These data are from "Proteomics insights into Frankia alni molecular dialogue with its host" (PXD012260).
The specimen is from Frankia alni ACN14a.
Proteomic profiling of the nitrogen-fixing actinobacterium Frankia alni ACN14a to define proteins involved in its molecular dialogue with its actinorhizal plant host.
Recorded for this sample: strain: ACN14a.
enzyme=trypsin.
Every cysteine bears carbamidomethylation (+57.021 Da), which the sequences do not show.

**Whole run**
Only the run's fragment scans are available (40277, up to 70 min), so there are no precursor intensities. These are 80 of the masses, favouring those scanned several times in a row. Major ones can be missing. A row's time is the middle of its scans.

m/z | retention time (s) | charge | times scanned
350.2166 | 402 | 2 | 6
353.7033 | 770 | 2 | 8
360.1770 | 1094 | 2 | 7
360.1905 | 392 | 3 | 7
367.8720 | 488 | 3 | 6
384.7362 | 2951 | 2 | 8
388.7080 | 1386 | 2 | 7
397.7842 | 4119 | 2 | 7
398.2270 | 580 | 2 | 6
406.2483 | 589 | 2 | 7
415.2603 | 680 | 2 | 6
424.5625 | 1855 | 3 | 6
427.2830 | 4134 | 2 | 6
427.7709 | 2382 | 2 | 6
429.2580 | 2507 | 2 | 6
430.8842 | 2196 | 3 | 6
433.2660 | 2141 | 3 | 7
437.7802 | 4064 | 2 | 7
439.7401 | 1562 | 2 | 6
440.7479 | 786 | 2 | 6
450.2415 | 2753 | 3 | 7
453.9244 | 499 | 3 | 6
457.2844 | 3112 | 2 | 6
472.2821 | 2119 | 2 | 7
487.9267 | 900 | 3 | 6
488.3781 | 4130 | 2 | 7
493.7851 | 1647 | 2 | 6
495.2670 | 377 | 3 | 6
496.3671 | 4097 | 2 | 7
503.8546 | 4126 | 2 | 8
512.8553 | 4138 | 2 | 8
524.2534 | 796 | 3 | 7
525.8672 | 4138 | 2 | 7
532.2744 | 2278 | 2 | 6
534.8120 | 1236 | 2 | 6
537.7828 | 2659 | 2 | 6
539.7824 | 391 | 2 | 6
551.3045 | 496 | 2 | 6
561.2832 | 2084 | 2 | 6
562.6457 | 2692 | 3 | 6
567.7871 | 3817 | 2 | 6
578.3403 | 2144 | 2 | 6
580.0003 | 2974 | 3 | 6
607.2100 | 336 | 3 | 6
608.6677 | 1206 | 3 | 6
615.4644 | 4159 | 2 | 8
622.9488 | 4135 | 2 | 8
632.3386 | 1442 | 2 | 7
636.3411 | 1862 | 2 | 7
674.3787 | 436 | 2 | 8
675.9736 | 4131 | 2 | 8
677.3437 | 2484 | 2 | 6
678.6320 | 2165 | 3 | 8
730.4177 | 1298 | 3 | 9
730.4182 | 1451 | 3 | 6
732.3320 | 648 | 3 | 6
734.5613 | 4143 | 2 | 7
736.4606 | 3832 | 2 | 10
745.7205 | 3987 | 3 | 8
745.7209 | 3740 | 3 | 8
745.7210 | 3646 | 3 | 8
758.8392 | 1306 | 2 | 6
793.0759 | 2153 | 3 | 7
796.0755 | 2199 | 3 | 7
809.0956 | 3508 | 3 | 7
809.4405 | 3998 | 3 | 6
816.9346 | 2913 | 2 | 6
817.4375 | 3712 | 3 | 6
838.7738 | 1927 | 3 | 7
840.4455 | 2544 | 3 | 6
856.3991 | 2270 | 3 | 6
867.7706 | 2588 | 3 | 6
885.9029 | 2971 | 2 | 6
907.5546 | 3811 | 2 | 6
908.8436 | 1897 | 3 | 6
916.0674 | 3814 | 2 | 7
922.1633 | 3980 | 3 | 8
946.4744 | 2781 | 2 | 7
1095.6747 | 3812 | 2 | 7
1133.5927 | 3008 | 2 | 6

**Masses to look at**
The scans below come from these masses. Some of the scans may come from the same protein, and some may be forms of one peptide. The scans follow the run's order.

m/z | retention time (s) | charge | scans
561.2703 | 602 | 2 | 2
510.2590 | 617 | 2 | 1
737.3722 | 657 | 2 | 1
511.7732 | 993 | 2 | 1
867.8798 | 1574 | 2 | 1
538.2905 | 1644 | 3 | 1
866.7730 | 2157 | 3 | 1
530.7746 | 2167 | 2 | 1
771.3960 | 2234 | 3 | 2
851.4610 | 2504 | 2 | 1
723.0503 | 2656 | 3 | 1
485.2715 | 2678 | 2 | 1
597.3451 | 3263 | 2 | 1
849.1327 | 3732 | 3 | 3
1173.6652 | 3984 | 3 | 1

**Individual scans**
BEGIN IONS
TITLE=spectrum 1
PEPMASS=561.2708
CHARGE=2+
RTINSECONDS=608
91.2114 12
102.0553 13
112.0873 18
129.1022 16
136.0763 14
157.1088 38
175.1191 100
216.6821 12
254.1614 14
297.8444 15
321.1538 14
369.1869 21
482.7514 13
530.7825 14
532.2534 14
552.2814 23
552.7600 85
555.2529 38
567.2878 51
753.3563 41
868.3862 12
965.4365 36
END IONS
Fragment annotation: 175.1191 -> y1 +R, 567.2878 -> y4 +TQY, 753.3563 -> y6 +AD, 868.3862 -> y7 +D, 965.4365 -> y8 +P, 254.1614 -> b2 +RP, 369.1869 -> b3 +D, 555.2529 -> b5 +AD, 157.1088 -> y1-H2O, 321.1538 -> y2-NH3, 552.7600 -> prec-NH3^2, 112.0873 -> immonium R-NH3, 136.0763 -> immonium Y
Match: RPDADTQYR [99%]
Protein: Beta-lactamase (FRAAL6499, Q0RBR2)

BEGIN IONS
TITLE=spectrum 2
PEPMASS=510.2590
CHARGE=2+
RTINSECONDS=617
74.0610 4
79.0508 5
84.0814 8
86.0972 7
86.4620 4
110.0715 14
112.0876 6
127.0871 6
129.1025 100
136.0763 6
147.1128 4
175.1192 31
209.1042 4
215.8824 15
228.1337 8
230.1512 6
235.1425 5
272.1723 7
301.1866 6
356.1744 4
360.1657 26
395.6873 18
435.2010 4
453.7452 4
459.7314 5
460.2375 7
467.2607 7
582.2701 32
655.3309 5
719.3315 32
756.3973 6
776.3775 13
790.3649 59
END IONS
Fragment annotation: 175.1192 -> y1 +R, 435.2010 -> y3 +ME, 582.2701 -> y4 +F, 719.3315 -> y5 +H, 360.1657 -> y5^2, 790.3649 -> y6 +A, 395.6873 -> y6^2, 459.7314 -> y7^2 +K, 230.1512 -> b2 +TK, 301.1866 -> b3 +A, 74.0610 -> a1, 209.1042 -> int AH, 356.1744 -> int AHF, 84.0814 -> immonium K-NH3, 110.0715 -> immonium H, 112.0876 -> immonium R-NH3
Match: TKAHFMER [99%]
Protein: Membrane protein putative signal peptide (FRAAL2183, Q0RNQ4)

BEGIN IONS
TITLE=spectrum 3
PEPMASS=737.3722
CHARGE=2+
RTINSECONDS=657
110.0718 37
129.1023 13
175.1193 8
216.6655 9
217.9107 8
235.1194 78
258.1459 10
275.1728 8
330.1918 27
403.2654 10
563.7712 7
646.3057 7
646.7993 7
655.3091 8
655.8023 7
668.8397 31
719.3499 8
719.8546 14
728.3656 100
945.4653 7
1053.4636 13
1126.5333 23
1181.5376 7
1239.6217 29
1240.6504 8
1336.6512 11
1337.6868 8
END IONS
Fragment annotation: 275.1728 -> y2 +QK, 403.2654 -> y3 +K, 1126.5333 -> y10, 563.7712 -> y10^2, 1239.6217 -> y11 +L, 668.8397 -> y12^2 +P, 235.1194 -> b2 +HP, 129.1023 -> y1-H2O, 258.1459 -> y2-NH3, 330.1918 -> b3-H2O, 1053.4636 -> b10-H2O, 655.3091 -> b12-H2O^2, 655.8023 -> b12-NH3^2, 728.3656 -> prec-H2O^2, 110.0718 -> immonium H
Match: HPLTGEAYSDKQK [90%]
Protein: TM2 domain-containing protein (FRAAL3787, Q0RJ82)

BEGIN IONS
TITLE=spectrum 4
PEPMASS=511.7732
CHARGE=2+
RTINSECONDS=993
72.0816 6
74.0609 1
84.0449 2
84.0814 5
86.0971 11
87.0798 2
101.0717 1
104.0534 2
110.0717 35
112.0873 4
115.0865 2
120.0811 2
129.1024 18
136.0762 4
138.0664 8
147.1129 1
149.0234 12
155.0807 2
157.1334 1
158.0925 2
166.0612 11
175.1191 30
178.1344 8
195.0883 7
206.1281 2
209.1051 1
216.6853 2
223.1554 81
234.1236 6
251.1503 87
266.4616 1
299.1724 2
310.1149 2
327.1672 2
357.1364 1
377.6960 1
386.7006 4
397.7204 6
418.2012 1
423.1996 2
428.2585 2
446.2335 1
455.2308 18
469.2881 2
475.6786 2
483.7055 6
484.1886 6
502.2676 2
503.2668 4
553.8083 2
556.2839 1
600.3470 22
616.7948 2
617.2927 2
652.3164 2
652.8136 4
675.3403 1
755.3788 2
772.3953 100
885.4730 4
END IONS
Fragment annotation: 175.1191 -> y1 +R, 446.2335 -> y4 +VGD, 675.3403 -> y7 +GTA, 772.3953 -> y8 +P, 386.7006 -> y8^2, 885.4730 -> y9 +L, 251.1503 -> b2 +HL, 158.0925 -> y1-NH3, 377.6960 -> y8-H2O^2, 223.1554 -> a2, 155.0807 -> int PG, 327.1672 -> int PGTA, 72.0816 -> immonium V, 74.0609 -> immonium T, 86.0971 -> immonium L/I, 110.0717 -> immonium H, 112.0873 -> immonium R-NH3
Match: HLPGTAVGDR [99%]
Protein: Beta-lactamase (FRAAL6499, Q0RBR2)

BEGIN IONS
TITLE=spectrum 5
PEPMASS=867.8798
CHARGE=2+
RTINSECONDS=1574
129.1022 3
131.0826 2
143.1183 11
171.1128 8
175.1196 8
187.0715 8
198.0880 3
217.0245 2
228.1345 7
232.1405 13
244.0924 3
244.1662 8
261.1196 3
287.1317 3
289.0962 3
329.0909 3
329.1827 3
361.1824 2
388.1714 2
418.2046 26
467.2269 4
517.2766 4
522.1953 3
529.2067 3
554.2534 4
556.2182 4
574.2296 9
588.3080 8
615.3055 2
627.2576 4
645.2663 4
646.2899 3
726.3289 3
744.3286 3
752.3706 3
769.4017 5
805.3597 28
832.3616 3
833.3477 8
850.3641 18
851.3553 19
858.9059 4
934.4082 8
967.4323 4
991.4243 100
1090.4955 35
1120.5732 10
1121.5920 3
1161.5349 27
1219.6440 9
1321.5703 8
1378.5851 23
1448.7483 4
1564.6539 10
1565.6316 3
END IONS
Fragment annotation: 175.1196 -> y1 +R, 232.1405 -> y2 +G, 361.1824 -> y3 +E, 418.2046 -> y4 +G, 517.2766 -> y5 +V, 588.3080 -> y6 +A, 805.3597 -> y8 +GC, 934.4082 -> y9 +E, 991.4243 -> y10 +G, 1090.4955 -> y11 +V, 1161.5349 -> y12 +A, 1321.5703 -> y13 +C, 1378.5851 -> y14 +G, 1564.6539 -> y16 +GE, 832.3616 -> y17^2 +V, 171.1128 -> b2 +AV, 228.1345 -> b3 +G, 574.2296 -> b6 +EGC, 645.2663 -> b7 +A, 744.3286 -> b8 +V, 556.2182 -> b6-H2O, 627.2576 -> b7-H2O, 726.3289 -> b8-H2O, 143.1183 -> a2, 187.0715 -> int GE, 244.0924 -> int GEG, 289.0962 -> int GCA
Match: AVGEGCAVGEGCAVGEGR [99%]
Protein: Beta-lactamase (FRAAL6499, Q0RBR2)
Probable second peptide in the scan: SAQTQVEGQNFEIRK/2 at m/z 867.94, with 615.3055 -> b6, 1120.5732 -> y9, 1219.6440 -> y10, 1448.7483 -> y12

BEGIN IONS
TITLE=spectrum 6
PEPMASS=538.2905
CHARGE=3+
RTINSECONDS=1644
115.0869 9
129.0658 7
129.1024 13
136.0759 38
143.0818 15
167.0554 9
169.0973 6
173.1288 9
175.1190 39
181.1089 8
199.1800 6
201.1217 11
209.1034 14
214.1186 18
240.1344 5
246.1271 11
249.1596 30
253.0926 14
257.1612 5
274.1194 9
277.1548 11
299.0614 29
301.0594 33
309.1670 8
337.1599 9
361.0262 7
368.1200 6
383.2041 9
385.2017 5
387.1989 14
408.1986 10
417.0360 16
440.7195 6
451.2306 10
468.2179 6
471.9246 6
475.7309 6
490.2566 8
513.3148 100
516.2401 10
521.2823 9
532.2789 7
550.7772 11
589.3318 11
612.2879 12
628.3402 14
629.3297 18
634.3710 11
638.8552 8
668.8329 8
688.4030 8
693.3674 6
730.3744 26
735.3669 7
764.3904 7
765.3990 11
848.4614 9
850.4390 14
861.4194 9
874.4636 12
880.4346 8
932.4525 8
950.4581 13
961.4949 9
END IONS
Fragment annotation: 175.1190 -> y1 +R, 513.3148 -> y5, 257.1612 -> y5^2, 628.3402 -> y6 +D, 765.3990 -> y7 +H, 383.2041 -> y7^2, 880.4346 -> y8 +D, 440.7195 -> y8^2, 490.2566 -> y9^2 +V, 638.8552 -> y12^2 +ALL, 471.9246 -> y13^3 +H, 129.0658 -> b2 +GA, 337.1599 -> b4 +AH, 408.1986 -> b5 +A, 521.2823 -> b6 +L, 634.3710 -> b7 +L, 848.4614 -> b9 +VD, 550.7772 -> b11^2 +HD, 961.4949 -> y9-H2O, 309.1670 -> a4, 240.1344 -> int PAA, 368.1200 -> int DHD
Match: GAAHALLVDHDPAAVR [99%]
Protein: RNA methylase putative putative SAM-dependent methyltransferase domain (FRAAL5810, Q0RDM6)

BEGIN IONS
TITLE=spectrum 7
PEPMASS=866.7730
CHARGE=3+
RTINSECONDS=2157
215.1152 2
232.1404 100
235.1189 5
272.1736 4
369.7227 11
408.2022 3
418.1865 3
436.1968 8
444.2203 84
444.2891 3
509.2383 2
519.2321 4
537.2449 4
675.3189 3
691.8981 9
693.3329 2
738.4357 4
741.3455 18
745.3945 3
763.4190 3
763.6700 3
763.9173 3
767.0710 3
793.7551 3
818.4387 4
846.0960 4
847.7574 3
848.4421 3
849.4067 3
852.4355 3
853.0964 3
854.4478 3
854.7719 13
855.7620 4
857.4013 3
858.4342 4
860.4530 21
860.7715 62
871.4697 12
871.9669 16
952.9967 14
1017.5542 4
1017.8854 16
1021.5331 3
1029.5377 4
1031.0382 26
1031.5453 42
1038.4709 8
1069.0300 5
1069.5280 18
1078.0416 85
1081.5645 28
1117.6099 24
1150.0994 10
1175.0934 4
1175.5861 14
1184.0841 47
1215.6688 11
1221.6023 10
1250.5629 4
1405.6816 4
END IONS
Fragment annotation: 272.1736 -> y2 +PR, 738.4357 -> y6, 369.7227 -> y6^2, 871.4697 -> y14^2, 952.9967 -> y15^2 +Y, 1031.0382 -> y17^2 +GV, 1081.5645 -> y18^2 +T, 1150.0994 -> y19^2 +H, 436.1968 -> b5, 537.2449 -> b6 +T, 693.3329 -> b8 +GV, 418.1865 -> b5-H2O, 519.2321 -> b6-H2O, 675.3189 -> b8-H2O, 408.2022 -> a5, 860.4530 -> prec-H2O^3, 860.7715 -> prec-NH3^3, 871.9669 -> y14^2 13C, 1031.5453 -> y17^2 13C
Match: GSGPHTGVYPQNLLWHDRNPVPR with an M+1 precursor [90%]

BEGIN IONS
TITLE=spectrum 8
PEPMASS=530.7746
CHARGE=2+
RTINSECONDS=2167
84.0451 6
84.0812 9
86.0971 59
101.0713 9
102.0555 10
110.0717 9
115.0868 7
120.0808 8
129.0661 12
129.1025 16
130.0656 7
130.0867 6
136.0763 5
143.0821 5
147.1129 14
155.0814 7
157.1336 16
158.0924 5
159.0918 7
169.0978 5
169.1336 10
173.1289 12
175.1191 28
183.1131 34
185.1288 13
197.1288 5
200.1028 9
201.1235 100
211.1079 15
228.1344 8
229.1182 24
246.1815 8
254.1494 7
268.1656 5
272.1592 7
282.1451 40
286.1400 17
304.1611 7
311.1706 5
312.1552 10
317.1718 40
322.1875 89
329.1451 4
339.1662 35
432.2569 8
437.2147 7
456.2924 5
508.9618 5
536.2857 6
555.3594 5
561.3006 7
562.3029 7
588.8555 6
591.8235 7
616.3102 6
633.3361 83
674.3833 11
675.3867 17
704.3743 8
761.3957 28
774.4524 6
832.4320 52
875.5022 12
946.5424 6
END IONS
Fragment annotation: 175.1191 -> y1 +R, 322.1875 -> y2 +F, 437.2147 -> y3 +D, 536.2857 -> y4 +V, 633.3361 -> y5 +P, 317.1718 -> y5^2, 704.3743 -> y6 +A, 761.3957 -> y7 +G, 832.4320 -> y8 +A, 229.1182 -> b2 +EV, 158.0924 -> y1-NH3, 616.3102 -> y5-NH3, 211.1079 -> b2-H2O, 282.1451 -> b3-H2O, 339.1662 -> b4-H2O, 102.0555 -> a1, 201.1235 -> a2, 272.1592 -> a3, 101.0713 -> int AG-CO, 129.0661 -> int AG, 169.0978 -> int AP, 169.1336 -> int PV-CO, 197.1288 -> int PV, 200.1028 -> int AGA, 228.1344 -> int VAG, 268.1656 -> int APV, 312.1552 -> int PVD, 84.0451 -> immonium E-H2O, 120.0808 -> immonium F
Match: EVAGAPVDFR [99%]
Protein: Aldose-1-epimerase (FRAAL2426, Q0RN20)

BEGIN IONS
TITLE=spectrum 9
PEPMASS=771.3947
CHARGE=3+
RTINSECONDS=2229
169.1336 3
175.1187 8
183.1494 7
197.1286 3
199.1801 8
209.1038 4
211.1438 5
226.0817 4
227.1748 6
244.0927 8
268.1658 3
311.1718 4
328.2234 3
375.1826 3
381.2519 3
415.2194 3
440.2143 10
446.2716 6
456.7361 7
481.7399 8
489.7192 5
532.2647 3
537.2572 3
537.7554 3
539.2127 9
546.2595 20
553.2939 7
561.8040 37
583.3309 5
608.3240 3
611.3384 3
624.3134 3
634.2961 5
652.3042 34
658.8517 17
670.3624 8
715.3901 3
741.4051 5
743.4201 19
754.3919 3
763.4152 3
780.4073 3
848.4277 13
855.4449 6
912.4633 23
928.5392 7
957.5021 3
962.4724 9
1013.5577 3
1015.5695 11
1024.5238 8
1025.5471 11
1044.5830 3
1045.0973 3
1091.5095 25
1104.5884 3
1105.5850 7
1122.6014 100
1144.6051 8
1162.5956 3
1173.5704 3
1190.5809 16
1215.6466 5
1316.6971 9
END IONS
Fragment annotation: 175.1187 -> y1 +R, 446.2716 -> y4 +GLT, 583.3309 -> y5 +H, 670.3624 -> y6 +S, 741.4051 -> y7 +A, 855.4449 -> y8 +N, 912.4633 -> y9 +G, 456.7361 -> y9^2, 1025.5471 -> y10 +L, 1122.6014 -> y11 +P, 561.8040 -> y11^2, 611.3384 -> y12^2 +V, 652.3042 -> b6, 375.1826 -> b7^2 +P, 848.4277 -> b8 +V, 962.4724 -> b9 +N, 481.7399 -> b9^2, 1091.5095 -> b10 +E, 546.2595 -> b10^2, 1190.5809 -> b11 +V, 1104.5884 -> y11-H2O, 1105.5850 -> y11-NH3, 553.2939 -> y11-NH3^2, 634.2961 -> b6-H2O, 537.2572 -> b10-H2O^2, 624.3134 -> a6, 169.1336 -> int PV-CO, 183.1494 -> int LP-CO, 197.1286 -> int PV, 211.1438 -> int LP, 226.0817 -> int NE-H2O, 244.0927 -> int NE, 268.1658 -> int PLG, 311.1718 -> int PVN, 440.2143 -> int PVNE, 537.7554 -> b10-H2O^2 13C
Match: GTDHQLPVNEVPLGNASHGLTR [99%]
Protein: Aldose-1-epimerase (FRAAL2426, Q0RN20)

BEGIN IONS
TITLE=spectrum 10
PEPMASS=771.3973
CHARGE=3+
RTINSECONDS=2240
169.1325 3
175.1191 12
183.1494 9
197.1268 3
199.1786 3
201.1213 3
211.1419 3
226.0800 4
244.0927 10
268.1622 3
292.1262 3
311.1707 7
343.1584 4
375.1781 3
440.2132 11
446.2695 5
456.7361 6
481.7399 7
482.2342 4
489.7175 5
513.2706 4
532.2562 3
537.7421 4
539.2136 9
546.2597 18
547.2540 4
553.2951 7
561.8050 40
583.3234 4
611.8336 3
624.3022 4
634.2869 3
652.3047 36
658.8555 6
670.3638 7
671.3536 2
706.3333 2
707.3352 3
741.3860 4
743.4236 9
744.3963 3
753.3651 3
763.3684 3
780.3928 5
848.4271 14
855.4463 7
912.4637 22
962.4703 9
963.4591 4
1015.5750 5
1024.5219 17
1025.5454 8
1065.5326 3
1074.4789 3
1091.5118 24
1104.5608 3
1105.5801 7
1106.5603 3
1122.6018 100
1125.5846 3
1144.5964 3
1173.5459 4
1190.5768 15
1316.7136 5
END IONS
The same precursor as scan 9 and at about the same time. Recurring here: that scan's y4, y6, y8, y9, y9^2, y10, y11 and y11^2.
Fragment annotation: 175.1191 -> y1 +R, 446.2695 -> y4 +GLT, 670.3638 -> y6 +SH, 855.4463 -> y8 +NA, 912.4637 -> y9 +G, 456.7361 -> y9^2, 1025.5454 -> y10 +L, 1122.6018 -> y11 +P, 561.8050 -> y11^2, 652.3047 -> b6, 375.1781 -> b7^2 +P, 848.4271 -> b8 +V, 962.4703 -> b9 +N, 481.7399 -> b9^2, 1091.5118 -> b10 +E, 546.2597 -> b10^2, 1190.5768 -> b11 +V, 1105.5801 -> y11-NH3, 553.2951 -> y11-NH3^2, 1074.4789 -> b10-NH3, 537.7421 -> b10-NH3^2, 1173.5459 -> b11-NH3, 169.1325 -> int PV-CO, 183.1494 -> int LP-CO, 197.1268 -> int PV, 211.1419 -> int LP, 226.0800 -> int NE-H2O, 244.0927 -> int NE, 311.1707 -> int PVN, 343.1584 -> int VNE, 440.2132 -> int PVNE
Match: GTDHQLPVNEVPLGNASHGLTR [99%]
Protein: Aldose-1-epimerase (FRAAL2426, Q0RN20)

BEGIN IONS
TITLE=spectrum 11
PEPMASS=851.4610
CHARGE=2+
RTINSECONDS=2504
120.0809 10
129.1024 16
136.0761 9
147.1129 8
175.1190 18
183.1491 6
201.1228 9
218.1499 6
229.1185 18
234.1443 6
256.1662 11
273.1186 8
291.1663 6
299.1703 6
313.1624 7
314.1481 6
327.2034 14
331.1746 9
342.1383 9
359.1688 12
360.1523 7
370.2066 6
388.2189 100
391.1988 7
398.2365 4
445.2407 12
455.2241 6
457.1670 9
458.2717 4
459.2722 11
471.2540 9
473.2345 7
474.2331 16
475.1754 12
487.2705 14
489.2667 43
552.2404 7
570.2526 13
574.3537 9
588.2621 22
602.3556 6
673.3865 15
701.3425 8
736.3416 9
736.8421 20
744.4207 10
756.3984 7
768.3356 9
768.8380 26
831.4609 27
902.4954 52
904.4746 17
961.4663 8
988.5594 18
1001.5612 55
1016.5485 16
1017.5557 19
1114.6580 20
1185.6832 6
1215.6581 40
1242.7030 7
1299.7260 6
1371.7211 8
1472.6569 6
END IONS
Fragment annotation: 147.1129 -> y1 +K, 234.1443 -> y2 +S, 291.1663 -> y3 +G, 388.2189 -> y4 +P, 489.2667 -> y5 +T, 602.3556 -> y6 +I, 673.3865 -> y7 +A, 744.4207 -> y8 +A, 831.4609 -> y9 +S, 902.4954 -> y10 +A, 1001.5612 -> y11 +V, 1185.6832 -> y13 +AI, 1242.7030 -> y14 +G, 1299.7260 -> y15 +G, 229.1185 -> b2 +LD, 588.2621 -> b7, 701.3425 -> b8 +I, 129.1024 -> y1-H2O, 370.2066 -> y4-H2O, 471.2540 -> y5-H2O, 570.2526 -> b7-H2O, 201.1228 -> a2, 256.1662 -> int AAI, 273.1186 -> int SGGA, 299.1703 -> int GGAI
Match: LDSSGGAIVASAAITPGSK [90%]
Protein: NADH-quinone oxidoreductase subunit N (nuoN, Q0RRV5)

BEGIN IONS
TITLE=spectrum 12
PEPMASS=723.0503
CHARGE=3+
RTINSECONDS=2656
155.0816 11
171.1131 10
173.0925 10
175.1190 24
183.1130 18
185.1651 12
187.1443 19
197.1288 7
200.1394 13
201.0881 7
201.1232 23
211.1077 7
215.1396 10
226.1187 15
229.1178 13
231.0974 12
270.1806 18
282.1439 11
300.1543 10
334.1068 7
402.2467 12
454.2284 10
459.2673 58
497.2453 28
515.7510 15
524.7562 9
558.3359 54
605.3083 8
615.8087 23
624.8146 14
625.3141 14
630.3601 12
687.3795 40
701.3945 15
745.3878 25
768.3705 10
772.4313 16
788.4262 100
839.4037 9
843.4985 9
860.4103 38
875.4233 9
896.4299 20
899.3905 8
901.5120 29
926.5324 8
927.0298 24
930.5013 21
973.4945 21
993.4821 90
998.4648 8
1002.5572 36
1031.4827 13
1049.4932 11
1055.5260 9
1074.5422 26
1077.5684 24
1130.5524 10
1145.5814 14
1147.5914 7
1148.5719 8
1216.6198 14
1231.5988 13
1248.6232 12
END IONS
Fragment annotation: 175.1190 -> y1 +R, 402.2467 -> y4 +GGL, 459.2673 -> y5 +G, 558.3359 -> y6 +V, 687.3795 -> y7 +E, 788.4262 -> y8 +T, 901.5120 -> y9 +I, 1002.5572 -> y10 +T, 211.1077 -> b2-NH3, 875.4233 -> b8-NH3, 1049.4932 -> b10-NH3, 524.7562 -> b10-H2O^2, 1248.6232 -> b12-H2O, 624.8146 -> b12-H2O^2, 200.1394 -> a2, 625.3141 -> b12-H2O^2 13C
Match: QVELVHGESSVTITEVGGGLR [90%]
Protein: Aldose-1-epimerase (FRAAL2426, Q0RN20)
Probable second peptide in the scan: EVAATIDGAEEALR/2 at m/z 722.87, with 229.1178 -> b2, 300.1543 -> b3, 745.3878 -> y7, 860.4103 -> y8, 973.4945 -> y9, 1074.5422 -> y10, 1145.5814 -> y11, 1216.6198 -> y12

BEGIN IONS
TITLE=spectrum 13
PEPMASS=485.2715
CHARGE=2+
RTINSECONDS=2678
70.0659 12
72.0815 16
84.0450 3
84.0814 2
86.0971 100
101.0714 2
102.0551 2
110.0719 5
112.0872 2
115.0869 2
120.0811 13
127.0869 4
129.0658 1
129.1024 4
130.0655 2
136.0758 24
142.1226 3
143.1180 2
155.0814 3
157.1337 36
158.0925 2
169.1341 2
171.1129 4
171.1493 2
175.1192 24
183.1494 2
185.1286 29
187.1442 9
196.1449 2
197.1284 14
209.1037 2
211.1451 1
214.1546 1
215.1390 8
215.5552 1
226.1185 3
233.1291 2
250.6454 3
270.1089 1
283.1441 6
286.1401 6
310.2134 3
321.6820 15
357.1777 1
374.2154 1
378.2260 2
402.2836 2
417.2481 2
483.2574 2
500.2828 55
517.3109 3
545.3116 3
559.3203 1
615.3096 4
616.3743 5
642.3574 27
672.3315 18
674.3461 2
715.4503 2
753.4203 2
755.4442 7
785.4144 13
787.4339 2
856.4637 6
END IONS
Fragment annotation: 175.1192 -> y1 +R, 500.2828 -> y4 +PLD, 250.6454 -> y4^2, 615.3096 -> y5 +D, 672.3315 -> y6 +G, 785.4144 -> y7 +L, 185.1286 -> b2 +LA, 158.0925 -> y1-NH3, 483.2574 -> y4-NH3, 157.1337 -> a2, 143.1180 -> int LG-CO, 171.1129 -> int LG, 183.1494 -> int PL-CO, 211.1451 -> int PL, 270.1089 -> int GDP, 286.1401 -> int LGD, 357.1777 -> int ALGD, 70.0659 -> immonium P, 86.0971 -> immonium L/I, 112.0872 -> immonium R-NH3
Match: LALGDPLDR [99%]
Protein: Beta-lactamase (FRAAL6499, Q0RBR2)

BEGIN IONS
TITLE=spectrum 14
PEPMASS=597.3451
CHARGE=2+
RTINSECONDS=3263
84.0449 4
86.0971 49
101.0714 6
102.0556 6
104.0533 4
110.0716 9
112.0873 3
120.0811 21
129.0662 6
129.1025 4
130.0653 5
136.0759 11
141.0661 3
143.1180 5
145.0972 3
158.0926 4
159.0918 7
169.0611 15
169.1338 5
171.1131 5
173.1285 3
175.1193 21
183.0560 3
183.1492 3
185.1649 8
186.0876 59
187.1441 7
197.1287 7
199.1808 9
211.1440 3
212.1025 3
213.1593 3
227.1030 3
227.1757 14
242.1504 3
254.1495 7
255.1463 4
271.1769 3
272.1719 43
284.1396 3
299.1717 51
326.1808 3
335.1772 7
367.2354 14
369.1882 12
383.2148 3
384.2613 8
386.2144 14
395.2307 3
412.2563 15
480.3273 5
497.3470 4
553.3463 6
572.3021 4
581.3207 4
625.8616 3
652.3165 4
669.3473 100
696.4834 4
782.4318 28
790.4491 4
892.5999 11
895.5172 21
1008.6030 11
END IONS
Fragment annotation: 175.1193 -> y1 +R, 386.2144 -> y3 +PN, 669.3473 -> y5 +PW, 335.1772 -> y5^2, 782.4318 -> y6 +L, 895.5172 -> y7 +L, 1008.6030 -> y8 +L, 186.0876 -> b2 +GQ, 299.1717 -> b3 +L, 412.2563 -> b4 +L, 369.1882 -> y3-NH3, 652.3165 -> y5-NH3, 169.0611 -> b2-NH3, 395.2307 -> b4-NH3, 158.0926 -> a2, 271.1769 -> a3, 384.2613 -> a4, 183.1492 -> int LP-CO, 199.1808 -> int LL-CO, 211.1440 -> int LP, 212.1025 -> int PN, 227.1757 -> int LL, 242.1504 -> int QL, 284.1396 -> int PW, 84.0449 -> immonium Q-NH3, 86.0971 -> immonium L/I, 101.0714 -> immonium Q, 112.0873 -> immonium R-NH3, 159.0918 -> immonium W
Match: GQLLLPWPNR [98%]
Protein: Aldose-1-epimerase (FRAAL2426, Q0RN20)

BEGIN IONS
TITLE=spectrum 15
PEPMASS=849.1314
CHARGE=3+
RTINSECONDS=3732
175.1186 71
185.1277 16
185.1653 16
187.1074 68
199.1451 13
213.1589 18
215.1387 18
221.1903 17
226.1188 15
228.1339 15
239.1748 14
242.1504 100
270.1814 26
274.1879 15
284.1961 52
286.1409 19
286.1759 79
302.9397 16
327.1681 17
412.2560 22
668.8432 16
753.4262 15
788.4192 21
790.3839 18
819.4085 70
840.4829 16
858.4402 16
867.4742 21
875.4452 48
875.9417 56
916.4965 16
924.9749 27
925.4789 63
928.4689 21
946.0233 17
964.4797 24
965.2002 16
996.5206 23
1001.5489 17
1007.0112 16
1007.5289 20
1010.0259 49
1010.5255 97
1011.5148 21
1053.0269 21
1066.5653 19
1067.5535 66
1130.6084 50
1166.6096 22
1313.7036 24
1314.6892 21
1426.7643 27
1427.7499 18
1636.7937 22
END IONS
Fragment annotation: no ion series assigned
Match: unknown

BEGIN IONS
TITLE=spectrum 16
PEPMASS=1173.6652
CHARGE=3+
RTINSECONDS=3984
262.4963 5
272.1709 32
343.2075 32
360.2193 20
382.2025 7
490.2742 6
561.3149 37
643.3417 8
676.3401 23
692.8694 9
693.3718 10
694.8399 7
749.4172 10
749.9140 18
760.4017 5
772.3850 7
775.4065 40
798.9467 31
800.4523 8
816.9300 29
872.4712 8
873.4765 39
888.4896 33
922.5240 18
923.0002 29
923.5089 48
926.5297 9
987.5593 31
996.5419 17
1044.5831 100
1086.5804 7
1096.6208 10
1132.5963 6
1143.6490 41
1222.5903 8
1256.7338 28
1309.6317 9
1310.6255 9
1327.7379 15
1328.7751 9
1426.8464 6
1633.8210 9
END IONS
Fragment annotation: 272.1709 -> y2 +PR, 343.2075 -> y3 +A, 490.2742 -> y4 +F, 561.3149 -> y5 +A, 676.3401 -> y6 +D, 775.4065 -> y7 +V, 888.4896 -> y8 +L, 987.5593 -> y9 +V, 1044.5831 -> y10 +G, 1143.6490 -> y11 +V, 1256.7338 -> y12 +L, 1426.8464 -> y14 +VA, 643.3417 -> b6, 772.3850 -> b7 +E, 1222.5903 -> b11, 1309.6317 -> b12 +S, 1310.6255 -> b12 13C
Match: FTPPSIEYSSLSPLLIVFVVALVGVLVDAFAPR with an M+2 precursor [99%]
Protein: NADH-quinone oxidoreductase subunit N (nuoN, Q0RRV5)

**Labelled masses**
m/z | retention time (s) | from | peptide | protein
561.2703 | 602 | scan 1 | RPDADTQYR | Beta-lactamase (Q0RBR2)
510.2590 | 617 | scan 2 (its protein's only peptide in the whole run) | TKAHFMER | Membrane protein putative signal peptide (Q0RNQ4) (rests on one peptide)
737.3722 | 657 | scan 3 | HPLTGEAYSDKQK | TM2 domain-containing protein (Q0RJ82)
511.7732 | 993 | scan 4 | HLPGTAVGDR | Beta-lactamase (Q0RBR2)
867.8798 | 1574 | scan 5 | AVGEGCAVGEGCAVGEGR | Beta-lactamase (Q0RBR2)
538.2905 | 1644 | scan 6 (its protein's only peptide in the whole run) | GAAHALLVDHDPAAVR | RNA methylase putative putative SAM-dependent methyltransferase domain (Q0RDM6) (rests on one peptide)
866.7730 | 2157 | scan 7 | GSGPHTGVYPQNLLWHDRNPVPR with an M+1 precursor | -
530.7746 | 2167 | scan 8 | EVAGAPVDFR | Aldose-1-epimerase (Q0RN20)
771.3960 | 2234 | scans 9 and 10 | GTDHQLPVNEVPLGNASHGLTR | Aldose-1-epimerase (Q0RN20)
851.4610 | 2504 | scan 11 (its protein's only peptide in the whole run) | LDSSGGAIVASAAITPGSK | nuoN (rests on one peptide)
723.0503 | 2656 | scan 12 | QVELVHGESSVTITEVGGGLR | Aldose-1-epimerase (Q0RN20)
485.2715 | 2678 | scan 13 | LALGDPLDR | Beta-lactamase (Q0RBR2)
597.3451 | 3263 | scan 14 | GQLLLPWPNR | Aldose-1-epimerase (Q0RN20)
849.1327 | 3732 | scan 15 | not assigned | -
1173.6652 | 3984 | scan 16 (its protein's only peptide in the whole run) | FTPPSIEYSSLSPLLIVFVVALVGVLVDAFAPR with an M+2 precursor | nuoN (rests on one peptide)

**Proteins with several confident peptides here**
- Scans 1, 4, 5 and 13: 4 peptides of Beta-lactamase (FRAAL6499, Q0RBR2). These scans cover residues 56-73, 77-85 and 107-125 of its 498 residues.
- Scans 8, 9, 10, 12 and 14: 4 peptides of Aldose-1-epimerase (FRAAL2426, Q0RN20). These scans cover residues 10-30, 54-63, 73-94 and 199-208 of its 311 residues.
- Scans 11 and 16: 2 peptides of NADH-quinone oxidoreductase subunit N (nuoN, Q0RRV5). These scans cover residues 15-47 and 113-131 of its 524 residues.